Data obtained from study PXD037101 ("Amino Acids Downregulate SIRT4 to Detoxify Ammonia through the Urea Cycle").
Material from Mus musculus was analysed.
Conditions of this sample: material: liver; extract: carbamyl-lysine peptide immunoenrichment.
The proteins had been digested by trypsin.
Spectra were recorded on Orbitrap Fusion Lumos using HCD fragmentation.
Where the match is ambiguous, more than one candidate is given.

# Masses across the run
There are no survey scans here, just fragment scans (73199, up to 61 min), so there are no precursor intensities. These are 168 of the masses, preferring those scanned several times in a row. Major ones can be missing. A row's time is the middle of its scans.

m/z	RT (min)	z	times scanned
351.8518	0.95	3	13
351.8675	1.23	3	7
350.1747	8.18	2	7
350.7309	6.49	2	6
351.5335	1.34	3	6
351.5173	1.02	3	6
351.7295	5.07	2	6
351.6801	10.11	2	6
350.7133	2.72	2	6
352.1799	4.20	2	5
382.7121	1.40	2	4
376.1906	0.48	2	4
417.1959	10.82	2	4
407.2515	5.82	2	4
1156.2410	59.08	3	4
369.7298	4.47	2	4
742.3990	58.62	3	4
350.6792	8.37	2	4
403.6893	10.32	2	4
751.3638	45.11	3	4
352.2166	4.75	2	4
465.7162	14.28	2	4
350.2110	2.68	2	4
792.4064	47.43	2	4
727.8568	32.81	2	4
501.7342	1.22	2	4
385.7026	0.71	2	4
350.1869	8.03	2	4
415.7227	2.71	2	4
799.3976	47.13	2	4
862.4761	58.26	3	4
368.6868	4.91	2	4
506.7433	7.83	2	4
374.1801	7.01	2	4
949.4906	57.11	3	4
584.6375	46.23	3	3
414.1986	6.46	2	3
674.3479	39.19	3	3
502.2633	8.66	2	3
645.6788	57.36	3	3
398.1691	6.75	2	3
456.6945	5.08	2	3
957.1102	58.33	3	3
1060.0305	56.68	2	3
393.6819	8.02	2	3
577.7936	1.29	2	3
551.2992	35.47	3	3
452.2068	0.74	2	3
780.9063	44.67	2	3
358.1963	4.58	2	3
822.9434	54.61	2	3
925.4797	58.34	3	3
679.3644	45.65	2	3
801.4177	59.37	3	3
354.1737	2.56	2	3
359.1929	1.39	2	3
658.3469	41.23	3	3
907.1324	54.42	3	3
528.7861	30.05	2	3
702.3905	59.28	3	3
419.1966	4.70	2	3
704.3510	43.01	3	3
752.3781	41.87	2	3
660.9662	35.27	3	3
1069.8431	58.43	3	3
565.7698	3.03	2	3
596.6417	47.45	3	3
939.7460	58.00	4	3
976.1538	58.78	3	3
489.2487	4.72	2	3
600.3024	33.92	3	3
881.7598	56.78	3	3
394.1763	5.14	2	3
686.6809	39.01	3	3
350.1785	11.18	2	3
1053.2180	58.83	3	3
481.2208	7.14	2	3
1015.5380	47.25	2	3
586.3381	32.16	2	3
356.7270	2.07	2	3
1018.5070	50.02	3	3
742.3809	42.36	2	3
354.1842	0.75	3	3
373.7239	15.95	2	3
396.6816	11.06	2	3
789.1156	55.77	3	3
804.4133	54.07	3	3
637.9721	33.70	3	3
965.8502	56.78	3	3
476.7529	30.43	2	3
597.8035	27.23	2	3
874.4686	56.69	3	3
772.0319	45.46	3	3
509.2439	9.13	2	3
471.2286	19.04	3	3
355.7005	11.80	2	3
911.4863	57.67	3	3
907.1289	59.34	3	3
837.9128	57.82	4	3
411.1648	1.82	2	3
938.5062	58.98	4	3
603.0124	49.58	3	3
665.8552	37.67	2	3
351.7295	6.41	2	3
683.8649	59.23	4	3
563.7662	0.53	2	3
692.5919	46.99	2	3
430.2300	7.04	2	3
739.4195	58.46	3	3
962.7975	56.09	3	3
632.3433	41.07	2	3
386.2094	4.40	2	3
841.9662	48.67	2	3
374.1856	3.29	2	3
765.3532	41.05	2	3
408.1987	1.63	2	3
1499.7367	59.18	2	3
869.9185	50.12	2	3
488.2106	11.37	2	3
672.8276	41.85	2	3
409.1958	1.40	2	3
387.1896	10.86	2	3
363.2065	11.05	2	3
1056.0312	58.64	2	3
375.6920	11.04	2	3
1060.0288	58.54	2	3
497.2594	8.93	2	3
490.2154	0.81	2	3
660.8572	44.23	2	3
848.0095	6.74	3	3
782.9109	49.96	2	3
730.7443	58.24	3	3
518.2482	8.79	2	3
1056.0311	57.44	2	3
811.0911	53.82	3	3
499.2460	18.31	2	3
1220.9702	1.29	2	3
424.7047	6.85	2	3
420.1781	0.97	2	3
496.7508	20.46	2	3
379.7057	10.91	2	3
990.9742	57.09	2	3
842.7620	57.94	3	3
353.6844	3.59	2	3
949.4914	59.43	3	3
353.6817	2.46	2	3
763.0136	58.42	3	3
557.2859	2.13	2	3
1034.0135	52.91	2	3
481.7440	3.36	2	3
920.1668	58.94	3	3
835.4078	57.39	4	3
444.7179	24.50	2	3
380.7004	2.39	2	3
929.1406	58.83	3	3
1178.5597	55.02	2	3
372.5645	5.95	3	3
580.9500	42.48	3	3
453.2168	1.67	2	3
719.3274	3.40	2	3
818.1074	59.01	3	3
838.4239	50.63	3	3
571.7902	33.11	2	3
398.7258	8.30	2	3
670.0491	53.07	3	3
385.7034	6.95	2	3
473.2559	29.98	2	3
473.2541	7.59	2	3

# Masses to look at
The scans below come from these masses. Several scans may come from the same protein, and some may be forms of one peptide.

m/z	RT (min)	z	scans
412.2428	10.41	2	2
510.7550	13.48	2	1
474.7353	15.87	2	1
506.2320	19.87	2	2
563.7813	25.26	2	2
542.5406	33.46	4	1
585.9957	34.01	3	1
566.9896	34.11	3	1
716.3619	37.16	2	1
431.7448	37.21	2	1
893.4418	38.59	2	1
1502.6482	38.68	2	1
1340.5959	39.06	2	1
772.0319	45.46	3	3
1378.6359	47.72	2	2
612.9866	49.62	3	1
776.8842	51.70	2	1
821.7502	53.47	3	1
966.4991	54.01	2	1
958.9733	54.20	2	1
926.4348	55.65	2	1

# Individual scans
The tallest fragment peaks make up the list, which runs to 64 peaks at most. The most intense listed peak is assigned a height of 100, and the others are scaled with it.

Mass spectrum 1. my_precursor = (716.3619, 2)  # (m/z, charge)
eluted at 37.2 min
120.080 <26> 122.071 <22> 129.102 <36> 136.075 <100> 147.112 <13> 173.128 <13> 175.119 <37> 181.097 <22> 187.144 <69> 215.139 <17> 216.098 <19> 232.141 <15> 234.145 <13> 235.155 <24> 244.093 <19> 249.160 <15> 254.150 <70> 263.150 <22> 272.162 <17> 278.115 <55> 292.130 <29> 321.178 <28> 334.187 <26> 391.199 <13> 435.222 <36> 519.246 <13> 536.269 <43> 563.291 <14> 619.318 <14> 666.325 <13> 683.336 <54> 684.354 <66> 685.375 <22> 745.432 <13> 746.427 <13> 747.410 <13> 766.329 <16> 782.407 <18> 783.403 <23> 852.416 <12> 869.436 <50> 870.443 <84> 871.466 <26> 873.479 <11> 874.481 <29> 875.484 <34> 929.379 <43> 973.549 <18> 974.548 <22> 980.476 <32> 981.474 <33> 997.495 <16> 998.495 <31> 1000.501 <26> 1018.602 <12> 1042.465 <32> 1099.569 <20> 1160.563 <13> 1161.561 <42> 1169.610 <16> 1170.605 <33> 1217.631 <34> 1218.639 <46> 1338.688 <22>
Candidates:
  ASIYQSVFTNSSK: 99%
Annotated peaks: immonium F = 120.080, y1-H2O = 129.102, immonium Y = 136.075, y1 = 147.112, y2 = 234.145, b3-H2O = 254.150, b3 = 272.162, y3 = 321.178, b4 = 435.222, y5-NH3 = 519.246, y5 = 536.269, b5 = 563.291, y6 = 683.336, y7 = 782.407, y8-NH3 = 852.416, y8 = 869.436, b9-NH3 = 980.476, b9-NH3+i = 981.474, b9 = 997.495, y10 = 1160.563

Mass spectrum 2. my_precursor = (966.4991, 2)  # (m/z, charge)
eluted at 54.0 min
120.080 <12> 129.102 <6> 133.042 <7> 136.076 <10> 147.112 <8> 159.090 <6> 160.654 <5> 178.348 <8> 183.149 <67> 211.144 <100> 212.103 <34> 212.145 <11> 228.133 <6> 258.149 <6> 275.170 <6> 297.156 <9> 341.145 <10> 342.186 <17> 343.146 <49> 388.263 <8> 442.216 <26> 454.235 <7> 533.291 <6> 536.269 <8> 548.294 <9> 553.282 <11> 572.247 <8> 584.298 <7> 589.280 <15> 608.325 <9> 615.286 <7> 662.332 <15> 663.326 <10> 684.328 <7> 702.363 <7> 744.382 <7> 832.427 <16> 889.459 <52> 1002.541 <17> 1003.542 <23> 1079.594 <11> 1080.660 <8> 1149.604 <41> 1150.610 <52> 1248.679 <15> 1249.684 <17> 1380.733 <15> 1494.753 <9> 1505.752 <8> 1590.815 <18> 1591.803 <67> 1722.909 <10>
Candidates:
  PIMPNMVFIGGINC[+57.0215]LQK: 99%
Annotated peaks: immonium F = 120.080, y1-H2O = 129.102, immonium C(cam) = 133.042, y1 = 147.112, a2 = 183.149, b2 = 211.144, PN internal = 212.103, IN internal = 228.133, y2-NH3 = 258.149, y2 = 275.170, b3 = 342.186, MPN internal = 343.146, y3 = 388.263, y4 = 548.294, b5 = 553.282, PNMVF internal = 589.280, y5 = 662.332, b6 = 684.328, PNMVFI internal = 702.363, y7 = 832.427, y8 = 889.459, y9 = 1002.541, y10 = 1149.604, y10+i = 1150.610, y11 = 1248.679, y11+i = 1249.684, y14 = 1590.815

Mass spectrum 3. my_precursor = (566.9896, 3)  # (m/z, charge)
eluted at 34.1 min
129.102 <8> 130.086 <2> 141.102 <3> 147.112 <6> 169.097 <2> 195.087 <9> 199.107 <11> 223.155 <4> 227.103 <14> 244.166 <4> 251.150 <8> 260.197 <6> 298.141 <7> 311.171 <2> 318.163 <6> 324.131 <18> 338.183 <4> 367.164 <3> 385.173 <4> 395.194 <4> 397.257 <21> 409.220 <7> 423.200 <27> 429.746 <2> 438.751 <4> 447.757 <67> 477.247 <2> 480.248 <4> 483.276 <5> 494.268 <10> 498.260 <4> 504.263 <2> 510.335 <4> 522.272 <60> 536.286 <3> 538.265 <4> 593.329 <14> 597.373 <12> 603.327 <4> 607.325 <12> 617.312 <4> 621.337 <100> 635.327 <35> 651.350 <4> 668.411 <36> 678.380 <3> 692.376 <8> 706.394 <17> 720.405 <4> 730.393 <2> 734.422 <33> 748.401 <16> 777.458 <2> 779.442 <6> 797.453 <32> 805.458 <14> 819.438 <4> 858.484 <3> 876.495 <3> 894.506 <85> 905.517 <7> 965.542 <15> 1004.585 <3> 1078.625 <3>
Candidates:
  GHEVVVIAPEASIHIK: 99%
Annotated peaks: y1-H2O = 129.102, y1-NH3 = 130.086, AP-CO internal = 141.102, y1 = 147.112, AP internal = 169.097, b2 = 195.087, PE-CO internal = 199.107, IH-CO internal = 223.155, PE internal = 227.103, IH internal = 251.150, y2 = 260.197, APE internal = 298.141, b6²⁺ = 311.171, b3 = 324.131, SIH internal = 338.183, PEAS internal = 385.173, y3 = 397.257, ASIH internal = 409.220, b4 = 423.200, y8-H2O²⁺ = 438.751, y8²⁺ = 447.757, y9²⁺ = 483.276, PEASI internal = 498.260, b5 = 522.272, y5 = 597.373, b6-H2O = 603.327, b6 = 621.337, y6 = 668.411, b7 = 734.422, a8 = 777.458, y7-H2O = 779.442, y7 = 797.453, b8 = 805.458, y8-H2O = 876.495, y8 = 894.506, y9 = 965.542, y10 = 1078.625

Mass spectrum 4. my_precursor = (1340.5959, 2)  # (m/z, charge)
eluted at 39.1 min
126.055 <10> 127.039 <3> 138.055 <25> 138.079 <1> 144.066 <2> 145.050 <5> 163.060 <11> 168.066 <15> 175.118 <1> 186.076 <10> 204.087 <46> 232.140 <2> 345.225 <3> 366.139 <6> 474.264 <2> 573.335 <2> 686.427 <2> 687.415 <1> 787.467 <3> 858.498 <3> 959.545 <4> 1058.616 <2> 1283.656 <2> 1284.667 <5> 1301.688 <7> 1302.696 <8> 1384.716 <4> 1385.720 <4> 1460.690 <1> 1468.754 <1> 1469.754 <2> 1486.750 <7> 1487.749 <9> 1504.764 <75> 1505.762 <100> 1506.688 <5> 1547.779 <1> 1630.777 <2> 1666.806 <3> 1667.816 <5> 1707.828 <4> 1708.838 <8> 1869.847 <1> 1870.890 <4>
Candidates:
  EN[+1378.4757]VTATLVELGR: 90%
Annotated peaks: oxonium HexNAc fragment = 138.055, oxonium HexNAc fragment = 144.066, oxonium HexNAc-2H2O = 168.066, y1 = 175.118, oxonium HexNAc-H2O = 186.076, oxonium HexNAc = 204.087, y2 = 232.140, y3 = 345.225, oxonium HexHexNAc = 366.139, y4 = 474.264, y5 = 573.335, y6 = 686.427, y7 = 787.467, y8 = 858.498, y9 = 959.545, y10 = 1058.616, Y0 = 1301.688, Y0+i = 1302.696, Y1 = 1504.764, Y1+i = 1505.762

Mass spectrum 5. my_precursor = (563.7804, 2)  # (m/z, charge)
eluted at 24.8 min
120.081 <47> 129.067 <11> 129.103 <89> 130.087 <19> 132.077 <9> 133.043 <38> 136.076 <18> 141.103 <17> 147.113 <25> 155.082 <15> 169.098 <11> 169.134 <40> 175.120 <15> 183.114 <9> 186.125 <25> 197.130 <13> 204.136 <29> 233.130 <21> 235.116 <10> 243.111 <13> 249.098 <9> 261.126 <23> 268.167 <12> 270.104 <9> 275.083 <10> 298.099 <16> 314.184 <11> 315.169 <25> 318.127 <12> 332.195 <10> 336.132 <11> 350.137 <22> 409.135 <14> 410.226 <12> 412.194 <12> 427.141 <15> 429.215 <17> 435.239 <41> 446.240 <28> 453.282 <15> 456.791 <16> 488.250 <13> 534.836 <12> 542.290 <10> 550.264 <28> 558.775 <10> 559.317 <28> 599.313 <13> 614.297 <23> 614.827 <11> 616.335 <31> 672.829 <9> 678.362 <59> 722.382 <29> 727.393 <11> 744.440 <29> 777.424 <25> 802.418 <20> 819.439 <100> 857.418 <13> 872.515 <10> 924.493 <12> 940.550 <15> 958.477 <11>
Candidates:
  SDFVKDYPR: 99%
Annotated peaks: immonium F = 120.081, immonium Y = 136.076, y1 = 175.120, b3 = 350.137, y3 = 435.239, y4 = 550.264, y5 = 678.362, y6 = 777.424, y7 = 924.493

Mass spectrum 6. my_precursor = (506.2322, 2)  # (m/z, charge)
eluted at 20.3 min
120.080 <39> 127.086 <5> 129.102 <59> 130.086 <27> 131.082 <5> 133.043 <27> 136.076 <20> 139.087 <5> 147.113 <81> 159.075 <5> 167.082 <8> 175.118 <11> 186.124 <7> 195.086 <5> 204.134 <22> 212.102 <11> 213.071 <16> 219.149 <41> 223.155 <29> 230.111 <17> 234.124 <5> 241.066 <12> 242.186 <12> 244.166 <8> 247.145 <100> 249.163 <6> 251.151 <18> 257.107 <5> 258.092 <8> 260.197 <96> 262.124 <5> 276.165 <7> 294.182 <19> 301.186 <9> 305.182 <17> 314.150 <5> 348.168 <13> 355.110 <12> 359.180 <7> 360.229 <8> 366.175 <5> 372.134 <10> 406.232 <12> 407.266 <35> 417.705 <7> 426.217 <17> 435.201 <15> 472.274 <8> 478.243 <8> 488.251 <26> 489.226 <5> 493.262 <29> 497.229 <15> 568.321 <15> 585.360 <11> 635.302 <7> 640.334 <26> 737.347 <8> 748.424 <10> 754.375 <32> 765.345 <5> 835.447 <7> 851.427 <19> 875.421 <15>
Candidates:
  C[+57.0215]PNFSTTGK: 99%
Annotated peaks: immonium F = 120.080, y1-H2O = 129.102, y1-NH3 = 130.086, a1 = 133.043, y1 = 147.113, y2-H2O = 186.124, y2 = 204.134, b2 = 258.092, y3 = 305.182, b3-NH3 = 355.110, b3 = 372.134, y4 = 406.232, y8-NH3²⁺ = 417.705, y8²⁺ = 426.217, y5 = 493.262, precursor-H2O²⁺ = 497.229, y6 = 640.334, y7-NH3 = 737.347, y7 = 754.375, y8 = 851.427

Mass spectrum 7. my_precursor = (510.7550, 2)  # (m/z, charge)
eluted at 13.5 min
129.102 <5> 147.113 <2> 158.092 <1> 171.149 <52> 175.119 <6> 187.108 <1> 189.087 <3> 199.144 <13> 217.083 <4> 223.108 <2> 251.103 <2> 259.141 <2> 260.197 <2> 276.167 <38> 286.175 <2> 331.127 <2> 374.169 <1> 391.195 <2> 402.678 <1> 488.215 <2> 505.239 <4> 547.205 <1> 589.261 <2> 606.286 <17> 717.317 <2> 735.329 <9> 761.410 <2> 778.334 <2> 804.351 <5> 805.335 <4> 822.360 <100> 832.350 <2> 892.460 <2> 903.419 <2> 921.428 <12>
Candidates:
  VVSETNDTR: 90%
Annotated peaks: y1-NH3 = 158.092, a2 = 171.149, y1 = 175.119, VS internal = 187.108, SE-CO internal = 189.087, b2 = 199.144, SE internal = 217.083, y2-NH3 = 259.141, y2 = 276.167, b3 = 286.175, TND internal = 331.127, y3-NH3 = 374.169, y3 = 391.195, y7-H2O²⁺ = 402.678, y4-NH3 = 488.215, y4 = 505.239, y5-NH3 = 589.261, y5 = 606.286, y6-H2O = 717.317, y6 = 735.329, y7-H2O = 804.351, y7-NH3 = 805.335, y7 = 822.360, y8-H2O = 903.419, y8 = 921.428

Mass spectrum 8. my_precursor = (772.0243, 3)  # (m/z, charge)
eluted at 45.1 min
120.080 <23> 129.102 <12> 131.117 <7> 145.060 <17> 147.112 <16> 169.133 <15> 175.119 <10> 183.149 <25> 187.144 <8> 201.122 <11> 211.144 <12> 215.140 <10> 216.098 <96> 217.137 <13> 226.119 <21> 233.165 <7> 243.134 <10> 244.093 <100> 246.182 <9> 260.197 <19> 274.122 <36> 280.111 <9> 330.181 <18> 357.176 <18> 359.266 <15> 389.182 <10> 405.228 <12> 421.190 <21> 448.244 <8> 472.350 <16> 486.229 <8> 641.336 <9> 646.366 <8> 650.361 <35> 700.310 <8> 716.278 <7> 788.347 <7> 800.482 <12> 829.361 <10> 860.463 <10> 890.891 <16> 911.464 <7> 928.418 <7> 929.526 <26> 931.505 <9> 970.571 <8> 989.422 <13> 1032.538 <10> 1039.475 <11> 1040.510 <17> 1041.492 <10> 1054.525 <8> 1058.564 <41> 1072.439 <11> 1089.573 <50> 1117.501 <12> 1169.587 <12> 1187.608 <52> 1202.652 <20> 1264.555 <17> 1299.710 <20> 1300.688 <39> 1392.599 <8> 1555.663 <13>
Candidates:
  IC[+57.0215]FIPQYQFQSNHMDMVR: 99%
Annotated peaks: immonium F = 120.080, y1 = 175.119, b2 = 274.122, y3 = 405.228, b3 = 421.190, y6 = 788.347, y14²⁺ = 890.891, y8 = 989.422, y9 = 1117.501, y10 = 1264.555, y11 = 1392.599, y12 = 1555.663

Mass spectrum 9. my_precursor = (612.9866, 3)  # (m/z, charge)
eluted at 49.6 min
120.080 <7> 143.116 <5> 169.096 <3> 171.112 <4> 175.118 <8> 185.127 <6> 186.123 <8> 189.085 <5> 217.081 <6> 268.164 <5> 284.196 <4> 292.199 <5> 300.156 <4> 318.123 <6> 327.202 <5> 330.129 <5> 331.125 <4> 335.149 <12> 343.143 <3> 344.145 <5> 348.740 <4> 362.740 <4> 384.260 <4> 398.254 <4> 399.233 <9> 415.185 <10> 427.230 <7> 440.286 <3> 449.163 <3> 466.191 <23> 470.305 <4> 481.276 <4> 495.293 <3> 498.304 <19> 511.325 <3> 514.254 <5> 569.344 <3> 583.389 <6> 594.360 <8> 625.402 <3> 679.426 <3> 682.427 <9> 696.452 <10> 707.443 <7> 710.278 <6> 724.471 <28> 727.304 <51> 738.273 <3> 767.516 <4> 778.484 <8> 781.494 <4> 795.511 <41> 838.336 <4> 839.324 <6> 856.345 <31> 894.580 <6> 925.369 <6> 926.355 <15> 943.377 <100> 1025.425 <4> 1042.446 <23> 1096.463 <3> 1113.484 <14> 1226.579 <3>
Candidates:
  VK[+57.0215]NVLLAVSENFMC[+57.0215]R: 65%
  [+57.0215]-VKNVLLAVSENFMC[+57.0215]R: 10%
  none of these: 25%
Same sequence; the site is what is uncertain.
Annotated peaks (best match): immonium F = 120.080, AV-CO internal = 143.116, AV internal = 171.112, y1 = 175.118, LA internal = 185.127, SE-CO internal = 189.085, SE internal = 217.081, b2-NH3 = 268.164, LAV internal = 284.196, y2-NH3 = 318.123, NVL internal = 327.202, SEN internal = 331.125, y2 = 335.149, b6²⁺ = 362.740, b7²⁺ = 398.254, b3 = 399.233, NVLL internal = 440.286, y3-NH3 = 449.163, y3 = 466.191, b4-NH3 = 481.276, b4 = 498.304, b5-NH3 = 594.360, b6-NH3 = 707.443, y5-NH3 = 710.278, b6 = 724.471, y5 = 727.304, a7 = 767.516, b7-NH3 = 778.484, b7 = 795.511, y6-H2O = 838.336, y6-NH3 = 839.324, y6 = 856.345, b8 = 894.580, y7-H2O = 925.369, y7-NH3 = 926.355, y7 = 943.377, y8-NH3 = 1025.425, y8 = 1042.446, y9-NH3 = 1096.463, y9 = 1113.484, y10 = 1226.579

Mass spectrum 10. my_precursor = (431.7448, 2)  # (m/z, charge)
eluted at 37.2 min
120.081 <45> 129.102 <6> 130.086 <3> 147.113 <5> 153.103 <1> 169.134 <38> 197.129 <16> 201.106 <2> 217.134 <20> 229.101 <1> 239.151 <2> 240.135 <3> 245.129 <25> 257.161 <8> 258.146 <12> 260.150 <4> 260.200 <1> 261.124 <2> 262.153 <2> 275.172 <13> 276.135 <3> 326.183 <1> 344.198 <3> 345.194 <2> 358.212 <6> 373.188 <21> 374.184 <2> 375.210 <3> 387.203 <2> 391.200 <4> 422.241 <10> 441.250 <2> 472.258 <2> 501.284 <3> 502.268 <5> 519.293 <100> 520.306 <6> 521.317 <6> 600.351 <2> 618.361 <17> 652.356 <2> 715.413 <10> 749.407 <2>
Candidates:
  FPVPFQK: 99%
Annotated peaks: immonium F = 120.081, y1-H2O = 129.102, y1-NH3 = 130.086, y1 = 147.113, PV-CO internal = 169.134, PV internal = 197.129, a2 = 217.134, b2 = 245.129, y2-H2O = 257.161, y2-NH3 = 258.146, y4²⁺ = 260.150, y2 = 275.172, FQ internal = 276.135, b3-H2O = 326.183, b3 = 344.198, y6²⁺ = 358.212, PFQ internal = 373.188, y3 = 422.241, b4 = 441.250, VPFQ internal = 472.258, y4-H2O = 501.284, y4-NH3 = 502.268, y4 = 519.293, y5 = 618.361, y6 = 715.413

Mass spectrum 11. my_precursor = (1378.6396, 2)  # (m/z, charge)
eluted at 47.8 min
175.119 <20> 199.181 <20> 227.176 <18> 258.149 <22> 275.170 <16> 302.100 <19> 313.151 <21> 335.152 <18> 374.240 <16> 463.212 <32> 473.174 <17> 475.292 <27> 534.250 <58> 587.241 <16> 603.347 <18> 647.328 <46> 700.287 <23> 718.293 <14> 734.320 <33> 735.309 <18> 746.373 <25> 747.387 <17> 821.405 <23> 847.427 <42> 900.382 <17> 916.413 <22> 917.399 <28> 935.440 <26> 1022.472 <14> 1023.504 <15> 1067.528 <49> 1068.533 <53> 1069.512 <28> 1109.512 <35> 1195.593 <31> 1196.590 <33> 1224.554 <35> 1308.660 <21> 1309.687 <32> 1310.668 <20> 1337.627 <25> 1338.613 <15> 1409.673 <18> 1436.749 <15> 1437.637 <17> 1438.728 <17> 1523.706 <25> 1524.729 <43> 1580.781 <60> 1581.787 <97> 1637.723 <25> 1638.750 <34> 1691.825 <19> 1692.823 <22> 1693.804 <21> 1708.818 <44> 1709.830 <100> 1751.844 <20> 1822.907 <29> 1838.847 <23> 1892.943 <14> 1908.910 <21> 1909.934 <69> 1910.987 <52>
Candidates:
  LLEDGEDFSLNDALDSSNSMQTVQK: 90%
Annotated peaks: a2 = 199.181, b2 = 227.176, y2-NH3 = 258.149, y2 = 275.170, y3 = 374.240, y4 = 475.292, y5 = 603.347, y7 = 821.405, y10 = 1109.512, y11 = 1224.554, y12 = 1337.627, y14 = 1523.706, y15 = 1637.723

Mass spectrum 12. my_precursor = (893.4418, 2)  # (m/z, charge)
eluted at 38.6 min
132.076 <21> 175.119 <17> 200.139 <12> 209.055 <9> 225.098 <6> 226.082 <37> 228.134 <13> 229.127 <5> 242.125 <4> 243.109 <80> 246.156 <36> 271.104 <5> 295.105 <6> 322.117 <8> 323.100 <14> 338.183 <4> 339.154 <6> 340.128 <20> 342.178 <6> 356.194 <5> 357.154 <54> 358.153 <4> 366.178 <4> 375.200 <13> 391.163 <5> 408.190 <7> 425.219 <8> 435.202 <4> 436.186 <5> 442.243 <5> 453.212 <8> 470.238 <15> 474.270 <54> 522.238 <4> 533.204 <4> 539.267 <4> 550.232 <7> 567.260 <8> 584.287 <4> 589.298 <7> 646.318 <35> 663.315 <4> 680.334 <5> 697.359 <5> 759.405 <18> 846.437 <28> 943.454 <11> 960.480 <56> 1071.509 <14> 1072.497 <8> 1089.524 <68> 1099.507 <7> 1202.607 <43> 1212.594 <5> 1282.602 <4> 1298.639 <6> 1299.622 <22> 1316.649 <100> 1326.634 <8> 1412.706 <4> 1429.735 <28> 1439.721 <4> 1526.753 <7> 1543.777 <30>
Candidates:
  NQNINLENSLGDVEAR: 99%
Annotated peaks: y1 = 175.119, NI-CO internal = 200.139, b2-H2O = 225.098, b2-NH3 = 226.082, NI internal = 228.134, y2-NH3 = 229.127, b2 = 243.109, y2 = 246.156, b3-NH3 = 340.128, NIN internal = 342.178, QNI internal = 356.194, b3 = 357.154, y3 = 375.200, a4 = 442.243, b4-NH3 = 453.212, b4 = 470.238, y4 = 474.270, b5-NH3 = 567.260, b5 = 584.287, y5 = 589.298, y6 = 646.318, b6-NH3 = 680.334, b6 = 697.359, y7 = 759.405, y8 = 846.437, y9-NH3 = 943.454, y9 = 960.480, y10-H2O = 1071.509, y10-NH3 = 1072.497, y10 = 1089.524, y11 = 1202.607, y12-H2O = 1298.639, y12-NH3 = 1299.622, y12 = 1316.649, y13-NH3 = 1412.706, y13 = 1429.735, y14-NH3 = 1526.753, y14 = 1543.777

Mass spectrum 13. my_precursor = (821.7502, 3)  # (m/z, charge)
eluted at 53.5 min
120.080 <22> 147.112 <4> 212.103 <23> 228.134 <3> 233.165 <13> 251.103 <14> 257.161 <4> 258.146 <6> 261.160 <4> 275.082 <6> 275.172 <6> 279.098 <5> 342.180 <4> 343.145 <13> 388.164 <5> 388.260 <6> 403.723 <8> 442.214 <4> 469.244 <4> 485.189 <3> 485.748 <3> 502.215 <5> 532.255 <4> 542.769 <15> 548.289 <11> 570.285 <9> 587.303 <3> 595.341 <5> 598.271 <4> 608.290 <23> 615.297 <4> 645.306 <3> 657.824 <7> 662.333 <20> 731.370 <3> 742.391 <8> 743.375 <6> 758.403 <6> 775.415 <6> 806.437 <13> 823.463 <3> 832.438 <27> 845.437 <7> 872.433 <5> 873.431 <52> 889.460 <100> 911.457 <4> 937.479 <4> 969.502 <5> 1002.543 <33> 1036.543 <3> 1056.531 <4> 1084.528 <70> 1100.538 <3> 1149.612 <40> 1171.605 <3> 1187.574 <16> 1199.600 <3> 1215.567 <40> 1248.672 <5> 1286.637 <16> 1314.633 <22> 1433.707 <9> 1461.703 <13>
Against scan 2, this peptide measures about 531.25 Da heavier. Recurring here: scan 2's y3, y4, y5, y7, y8, y9, y10 and y11. Shifted by that mass: that scan's b2 to 742.391 (b6 here), b3 to 873.431 (b7 here), b5 to 1084.528 (b9 here), b6 to 1215.567 (b10 here).
Candidates:
  DYPRPIMPNMVFIGGINC[+57.0215]LQK: 99%
Annotated peaks: immonium F = 120.080, y1 = 147.112, PN internal = 212.103, IN internal = 228.134, FI-CO internal = 233.165, a2 = 251.103, y2-H2O = 257.161, y2-NH3 = 258.146, FI internal = 261.160, NC[+57.0215] internal = 275.082, y2 = 275.172, b2 = 279.098, GGIN internal = 342.180, MPN internal = 343.145, INC[+57.0215] internal = 388.164, y3 = 388.260, PNMV internal = 442.214, b8²⁺ = 485.748, b4 = 532.255, b9²⁺ = 542.769, y4 = 548.289, PRPIM internal = 595.341, b10²⁺ = 608.290, y5-NH3 = 645.306, b11²⁺ = 657.824, y5 = 662.333, b6 = 742.391, y6 = 775.415, y7 = 832.438, a7 = 845.437, y8-NH3 = 872.433, b7 = 873.431, y8 = 889.460, y9 = 1002.543, a9 = 1056.531, b9 = 1084.528, y10 = 1149.612, a10 = 1187.574, b10 = 1215.567, y11 = 1248.672, a11 = 1286.637, b11 = 1314.633, a12 = 1433.707, b12 = 1461.703

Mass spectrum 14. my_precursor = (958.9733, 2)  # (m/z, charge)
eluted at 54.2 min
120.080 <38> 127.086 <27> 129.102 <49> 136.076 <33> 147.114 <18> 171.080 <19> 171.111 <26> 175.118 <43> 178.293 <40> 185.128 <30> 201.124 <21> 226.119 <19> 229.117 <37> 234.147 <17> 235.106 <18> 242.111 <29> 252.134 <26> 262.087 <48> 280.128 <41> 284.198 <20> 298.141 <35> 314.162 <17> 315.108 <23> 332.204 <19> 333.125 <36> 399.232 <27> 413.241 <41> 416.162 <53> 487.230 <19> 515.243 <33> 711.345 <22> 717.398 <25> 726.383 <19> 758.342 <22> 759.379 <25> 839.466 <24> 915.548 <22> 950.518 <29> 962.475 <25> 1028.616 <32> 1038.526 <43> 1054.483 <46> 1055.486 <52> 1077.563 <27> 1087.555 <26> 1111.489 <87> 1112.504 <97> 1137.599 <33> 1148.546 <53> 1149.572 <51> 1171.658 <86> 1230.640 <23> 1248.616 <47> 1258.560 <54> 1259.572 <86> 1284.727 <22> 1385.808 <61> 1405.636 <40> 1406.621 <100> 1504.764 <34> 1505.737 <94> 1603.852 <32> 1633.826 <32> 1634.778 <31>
Candidates:
  LAVEVFFGPC[+57.0215]SPYQFR: 99%
Annotated peaks: immonium F = 120.080, immonium Y = 136.076, y1 = 175.118, b2 = 185.128, b3 = 284.198, b4 = 413.241, y8 = 1054.483, y8+i = 1055.486, y9 = 1111.489, y10 = 1258.560, y11 = 1405.636

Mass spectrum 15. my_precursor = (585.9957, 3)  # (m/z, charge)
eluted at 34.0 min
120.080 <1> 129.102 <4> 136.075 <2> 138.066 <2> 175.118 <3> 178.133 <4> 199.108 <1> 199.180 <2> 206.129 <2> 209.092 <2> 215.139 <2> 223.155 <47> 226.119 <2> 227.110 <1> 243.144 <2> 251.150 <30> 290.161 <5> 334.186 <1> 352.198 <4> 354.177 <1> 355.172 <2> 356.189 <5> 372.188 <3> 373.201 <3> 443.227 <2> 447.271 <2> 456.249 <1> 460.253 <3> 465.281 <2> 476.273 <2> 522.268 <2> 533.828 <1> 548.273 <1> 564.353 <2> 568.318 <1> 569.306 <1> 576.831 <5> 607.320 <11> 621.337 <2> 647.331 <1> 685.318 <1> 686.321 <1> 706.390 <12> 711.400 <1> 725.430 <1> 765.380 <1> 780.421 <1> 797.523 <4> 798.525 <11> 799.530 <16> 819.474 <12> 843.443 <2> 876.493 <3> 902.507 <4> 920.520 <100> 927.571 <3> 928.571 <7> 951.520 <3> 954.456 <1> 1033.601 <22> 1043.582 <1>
Candidates:
  GHEVVVIAPEASIH[+57.0215]IK: 30%
  none of these: 70%
Annotated peaks: y1-H2O = 129.102, y8²⁺ = 476.273, b5 = 522.268, y10²⁺ = 568.318, b6 = 621.337, y6 = 725.430, b9 = 902.507, y8 = 951.520

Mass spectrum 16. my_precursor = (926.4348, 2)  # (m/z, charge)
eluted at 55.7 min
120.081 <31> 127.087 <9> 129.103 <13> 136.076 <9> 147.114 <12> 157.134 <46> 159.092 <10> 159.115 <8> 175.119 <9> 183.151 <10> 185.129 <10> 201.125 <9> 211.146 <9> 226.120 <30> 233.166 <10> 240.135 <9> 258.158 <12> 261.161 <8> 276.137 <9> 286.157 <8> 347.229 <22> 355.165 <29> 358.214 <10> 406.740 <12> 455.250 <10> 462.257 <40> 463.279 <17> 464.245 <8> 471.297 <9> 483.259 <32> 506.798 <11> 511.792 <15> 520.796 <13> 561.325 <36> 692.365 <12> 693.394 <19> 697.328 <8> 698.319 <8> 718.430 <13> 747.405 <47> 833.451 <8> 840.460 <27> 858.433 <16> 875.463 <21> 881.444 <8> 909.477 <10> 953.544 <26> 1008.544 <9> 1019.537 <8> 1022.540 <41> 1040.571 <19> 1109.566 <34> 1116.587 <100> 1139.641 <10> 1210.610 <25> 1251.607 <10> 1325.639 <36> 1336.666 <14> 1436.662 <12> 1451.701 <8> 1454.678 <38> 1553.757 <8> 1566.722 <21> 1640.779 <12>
Candidates:
  VWDDGYPWDMVVLTR: 90%
Annotated peaks: immonium Y = 136.076, immonium W = 159.092, y1 = 175.119, a2 = 258.158, b2 = 286.157, y4-NH3 = 471.297, y6 = 718.430, y7 = 833.451, y8 = 1019.537, y9 = 1116.587, y11 = 1336.666, y12 = 1451.701, y13 = 1566.722

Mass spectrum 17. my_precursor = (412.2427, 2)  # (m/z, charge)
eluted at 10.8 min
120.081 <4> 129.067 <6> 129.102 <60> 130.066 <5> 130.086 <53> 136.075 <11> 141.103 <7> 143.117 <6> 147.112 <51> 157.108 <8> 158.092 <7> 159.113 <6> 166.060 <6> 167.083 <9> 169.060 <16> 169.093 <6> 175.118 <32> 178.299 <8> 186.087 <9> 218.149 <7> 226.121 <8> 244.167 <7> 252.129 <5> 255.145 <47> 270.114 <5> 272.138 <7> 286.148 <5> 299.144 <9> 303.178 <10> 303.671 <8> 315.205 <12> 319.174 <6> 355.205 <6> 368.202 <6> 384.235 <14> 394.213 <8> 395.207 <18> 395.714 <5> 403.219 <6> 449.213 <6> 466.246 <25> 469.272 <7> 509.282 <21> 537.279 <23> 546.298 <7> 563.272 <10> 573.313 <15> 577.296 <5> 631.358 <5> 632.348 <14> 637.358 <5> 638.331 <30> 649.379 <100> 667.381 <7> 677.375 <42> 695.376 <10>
Candidates:
  RPTGPPAK: 95%
Annotated peaks: y1-H2O = 129.102, y1-NH3 = 130.086, y1 = 147.112, y2 = 218.149, b5²⁺ = 255.145, b6²⁺ = 303.671, y3 = 315.205, b3 = 355.205, b4-H2O = 394.213, b4-NH3 = 395.207, y5 = 469.272, b5 = 509.282, y7-H2O = 649.379, y7 = 667.381, b7 = 677.375

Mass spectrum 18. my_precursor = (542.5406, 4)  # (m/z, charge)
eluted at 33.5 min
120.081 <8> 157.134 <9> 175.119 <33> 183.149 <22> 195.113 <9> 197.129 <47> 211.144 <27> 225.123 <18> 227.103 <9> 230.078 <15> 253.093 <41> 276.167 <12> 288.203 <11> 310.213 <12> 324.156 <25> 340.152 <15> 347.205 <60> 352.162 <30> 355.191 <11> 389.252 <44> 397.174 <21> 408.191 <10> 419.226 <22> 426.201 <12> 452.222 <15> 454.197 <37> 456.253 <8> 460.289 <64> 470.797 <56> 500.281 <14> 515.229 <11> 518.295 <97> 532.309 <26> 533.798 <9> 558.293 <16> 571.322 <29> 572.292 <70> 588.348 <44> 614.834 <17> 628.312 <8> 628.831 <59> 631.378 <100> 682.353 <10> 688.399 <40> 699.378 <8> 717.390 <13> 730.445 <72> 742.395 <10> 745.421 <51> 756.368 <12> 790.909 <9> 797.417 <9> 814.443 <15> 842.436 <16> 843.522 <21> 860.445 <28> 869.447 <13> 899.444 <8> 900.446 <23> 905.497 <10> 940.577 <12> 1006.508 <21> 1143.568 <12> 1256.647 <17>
Candidates:
  DHVYLQLHHLPPEQLATR: 99%
Annotated peaks: y1 = 175.119, b2 = 253.093, y2 = 276.167, PPE internal = 324.156, y3 = 347.205, b3 = 352.162, y8²⁺ = 456.253, y4 = 460.289, b4 = 515.229, YLQL internal = 518.295, y5-NH3 = 571.322, b9²⁺ = 572.292, y5 = 588.348, b5 = 628.312, b10²⁺ = 628.831, y6-H2O = 699.378, y6 = 717.390, b6 = 756.368, y7-NH3 = 797.417, y7 = 814.443, b7 = 869.447, b8 = 1006.508, b9 = 1143.568, b10 = 1256.647

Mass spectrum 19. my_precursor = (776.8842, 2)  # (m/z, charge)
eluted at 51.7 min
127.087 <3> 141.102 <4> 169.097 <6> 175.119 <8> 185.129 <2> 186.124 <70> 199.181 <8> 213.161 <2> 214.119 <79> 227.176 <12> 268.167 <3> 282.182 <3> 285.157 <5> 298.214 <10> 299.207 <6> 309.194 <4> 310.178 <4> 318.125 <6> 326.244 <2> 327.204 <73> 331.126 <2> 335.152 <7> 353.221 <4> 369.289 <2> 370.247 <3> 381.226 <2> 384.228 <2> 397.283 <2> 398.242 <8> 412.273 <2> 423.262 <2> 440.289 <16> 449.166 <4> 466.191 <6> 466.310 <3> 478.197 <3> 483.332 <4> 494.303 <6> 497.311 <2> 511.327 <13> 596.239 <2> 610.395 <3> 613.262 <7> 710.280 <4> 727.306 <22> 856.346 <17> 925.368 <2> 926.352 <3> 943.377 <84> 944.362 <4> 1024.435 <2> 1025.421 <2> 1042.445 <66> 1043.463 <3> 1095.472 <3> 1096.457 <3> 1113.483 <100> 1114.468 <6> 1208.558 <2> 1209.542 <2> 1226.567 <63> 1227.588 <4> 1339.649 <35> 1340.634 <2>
Candidates:
  NVLLAVSENFMC[+57.0215]R: 99%
Annotated peaks: y1 = 175.119, LA internal = 185.129, a2 = 186.124, LL-CO internal = 199.181, VL internal = 213.161, b2 = 214.119, LL internal = 227.176, LLA internal = 298.214, a3 = 299.207, b3-H2O = 309.194, b3-NH3 = 310.178, y2-NH3 = 318.125, VLL internal = 326.244, b3 = 327.204, SEN internal = 331.126, y2 = 335.152, VLLA internal = 397.283, b4-NH3 = 423.262, b4 = 440.289, y3-NH3 = 449.166, y3 = 466.191, SENF internal = 478.197, a5 = 483.332, b5-NH3 = 494.303, b5 = 511.327, y4-NH3 = 596.239, b6 = 610.395, y4 = 613.262, y5-NH3 = 710.280, y5 = 727.306, y6 = 856.346, y7-H2O = 925.368, y7-NH3 = 926.352, y7 = 943.377, y8-H2O = 1024.435, y8-NH3 = 1025.421, y8 = 1042.445, y9-H2O = 1095.472, y9-NH3 = 1096.457, y9 = 1113.483, y10-H2O = 1208.558, y10-NH3 = 1209.542, y10 = 1226.567, y11 = 1339.649

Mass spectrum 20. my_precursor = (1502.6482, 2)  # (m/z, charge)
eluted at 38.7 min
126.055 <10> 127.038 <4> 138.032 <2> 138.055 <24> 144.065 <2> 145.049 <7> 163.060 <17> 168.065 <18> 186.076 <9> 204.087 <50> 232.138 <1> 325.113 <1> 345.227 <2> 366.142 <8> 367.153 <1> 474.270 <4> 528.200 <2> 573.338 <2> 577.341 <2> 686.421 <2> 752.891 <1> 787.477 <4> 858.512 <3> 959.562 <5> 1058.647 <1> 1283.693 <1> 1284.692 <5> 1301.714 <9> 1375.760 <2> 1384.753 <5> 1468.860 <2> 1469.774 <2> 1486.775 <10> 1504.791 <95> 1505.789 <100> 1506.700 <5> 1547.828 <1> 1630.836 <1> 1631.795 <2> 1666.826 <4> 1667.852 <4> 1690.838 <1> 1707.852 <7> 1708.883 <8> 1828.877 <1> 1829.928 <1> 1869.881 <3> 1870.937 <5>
Candidates:
  EN[+1702.5813]VTATLVELGR: 90%
Annotated peaks: oxonium HexNAc fragment = 138.055, oxonium HexNAc fragment = 144.065, oxonium HexNAc-2H2O = 168.065, oxonium HexNAc-H2O = 186.076, oxonium HexNAc = 204.087, y2 = 232.138, y3 = 345.227, oxonium HexHexNAc = 366.142, y4 = 474.270, oxonium Hex2HexNAc = 528.200, y5 = 573.338, y6 = 686.421, Y1²⁺ = 752.891, y7 = 787.477, y8 = 858.512, y9 = 959.562, Y0 = 1301.714, Y1 = 1504.791, Y1+i = 1505.789, Y2 = 1707.852

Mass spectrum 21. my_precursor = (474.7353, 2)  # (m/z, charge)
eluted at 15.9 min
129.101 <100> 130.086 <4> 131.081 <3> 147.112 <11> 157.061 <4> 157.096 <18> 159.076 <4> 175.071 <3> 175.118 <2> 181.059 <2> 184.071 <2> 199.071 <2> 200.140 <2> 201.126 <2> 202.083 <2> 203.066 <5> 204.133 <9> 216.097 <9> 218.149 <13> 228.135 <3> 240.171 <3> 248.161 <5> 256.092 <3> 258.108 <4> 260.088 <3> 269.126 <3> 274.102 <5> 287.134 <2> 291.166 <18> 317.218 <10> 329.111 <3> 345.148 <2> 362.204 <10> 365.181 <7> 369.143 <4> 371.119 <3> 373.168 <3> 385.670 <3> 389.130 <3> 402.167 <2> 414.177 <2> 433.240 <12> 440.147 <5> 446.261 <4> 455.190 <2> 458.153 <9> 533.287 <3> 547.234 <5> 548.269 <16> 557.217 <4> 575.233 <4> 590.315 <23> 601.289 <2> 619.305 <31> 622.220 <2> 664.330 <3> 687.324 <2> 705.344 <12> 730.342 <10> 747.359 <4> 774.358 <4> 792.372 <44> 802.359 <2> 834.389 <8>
Candidates:
  GVSDGSEVAK: 99%
Annotated peaks: a2 = 129.101, y1-NH3 = 130.086, y1 = 147.112, b2 = 157.096, SD-CO internal = 175.071, y2-H2O = 200.140, y2-NH3 = 201.126, SD internal = 203.066, y2 = 218.149, GSE-H2O internal = 256.092, SDG internal = 260.088, GSE internal = 274.102, y3 = 317.218, GSEV internal = 373.168, DGSE internal = 389.130, y4 = 446.261, y5 = 533.287, y6 = 590.315, y7-H2O = 687.324, y7 = 705.344, y8-H2O = 774.358, y8 = 792.372, b9 = 802.359

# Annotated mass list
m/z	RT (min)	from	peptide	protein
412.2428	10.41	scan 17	RPTGPPAK	Aif1
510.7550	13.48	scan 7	VVSETNDTR	Krt18 (or a close relative)
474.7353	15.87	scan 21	GVSDGSEVAK	Hint2
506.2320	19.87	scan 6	C[+57.0215]PNFSTTGK	Fmo3
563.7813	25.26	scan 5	SDFVKDYPR	Ugt1a1
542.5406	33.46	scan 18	DHVYLQLHHLPPEQLATR	Sdha
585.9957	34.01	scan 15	GHEVVVIAPEASIH[+57.0215]IK (only a guess)	Ugt1a1, if the peptide is right
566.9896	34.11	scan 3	GHEVVVIAPEASIHIK	Ugt1a1
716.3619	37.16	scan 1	ASIYQSVFTNSSK	Fmo3
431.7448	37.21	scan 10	FPVPFQK	Ugt1a1
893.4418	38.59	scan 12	NQNINLENSLGDVEAR	Krt18 (or a close relative)
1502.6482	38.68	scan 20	EN[+1702.5813]VTATLVELGR	Ugt1a1
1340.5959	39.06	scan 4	EN[+1378.4757]VTATLVELGR	Ugt1a1
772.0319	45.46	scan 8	IC[+57.0215]FIPQYQFQSNHMDMVR	a variant or close relative of Mthfs
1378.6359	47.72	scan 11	LLEDGEDFSLNDALDSSNSMQTVQK	Krt18 (or a close relative)
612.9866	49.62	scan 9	VK[+57.0215]NVLLAVSENFMC[+57.0215]R (uncertain)	Ugt1a1, if the peptide is right
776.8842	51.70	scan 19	NVLLAVSENFMC[+57.0215]R	Ugt1a1
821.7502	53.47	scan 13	DYPRPIMPNMVFIGGINC[+57.0215]LQK	Ugt1a1
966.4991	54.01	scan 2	PIMPNMVFIGGINC[+57.0215]LQK	Ugt1a1
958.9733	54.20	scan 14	LAVEVFFGPC[+57.0215]SPYQFR	Fmo3
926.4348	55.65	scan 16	VWDDGYPWDMVVLTR	Fmo3

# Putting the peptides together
- Scans 1, 6, 14 and 16: 4 peptides of Flavin-containing monooxygenase 3 (Fmo3, P97501). These scans cover residues 52-64, 116-124, 224-238 and 457-472 of its 534 residues.
- Scans 2, 3, 4, 5, 10, 13, 19 and 20: 7 peptides of UDP-glucuronosyltransferase 1A1 (Ugt1a1, Q63886). These scans cover residues 56-71, 81-99, 214-226 and 260-285 of its 535 residues. Scans 9 and 15 may belong here too.
- Scans 7, 11 and 12: 3 peptides of Keratin, type I cytoskeletal 18 (Krt18, P05784). These scans cover residues 308-323, 376-400 and 411-419 of its 423 residues.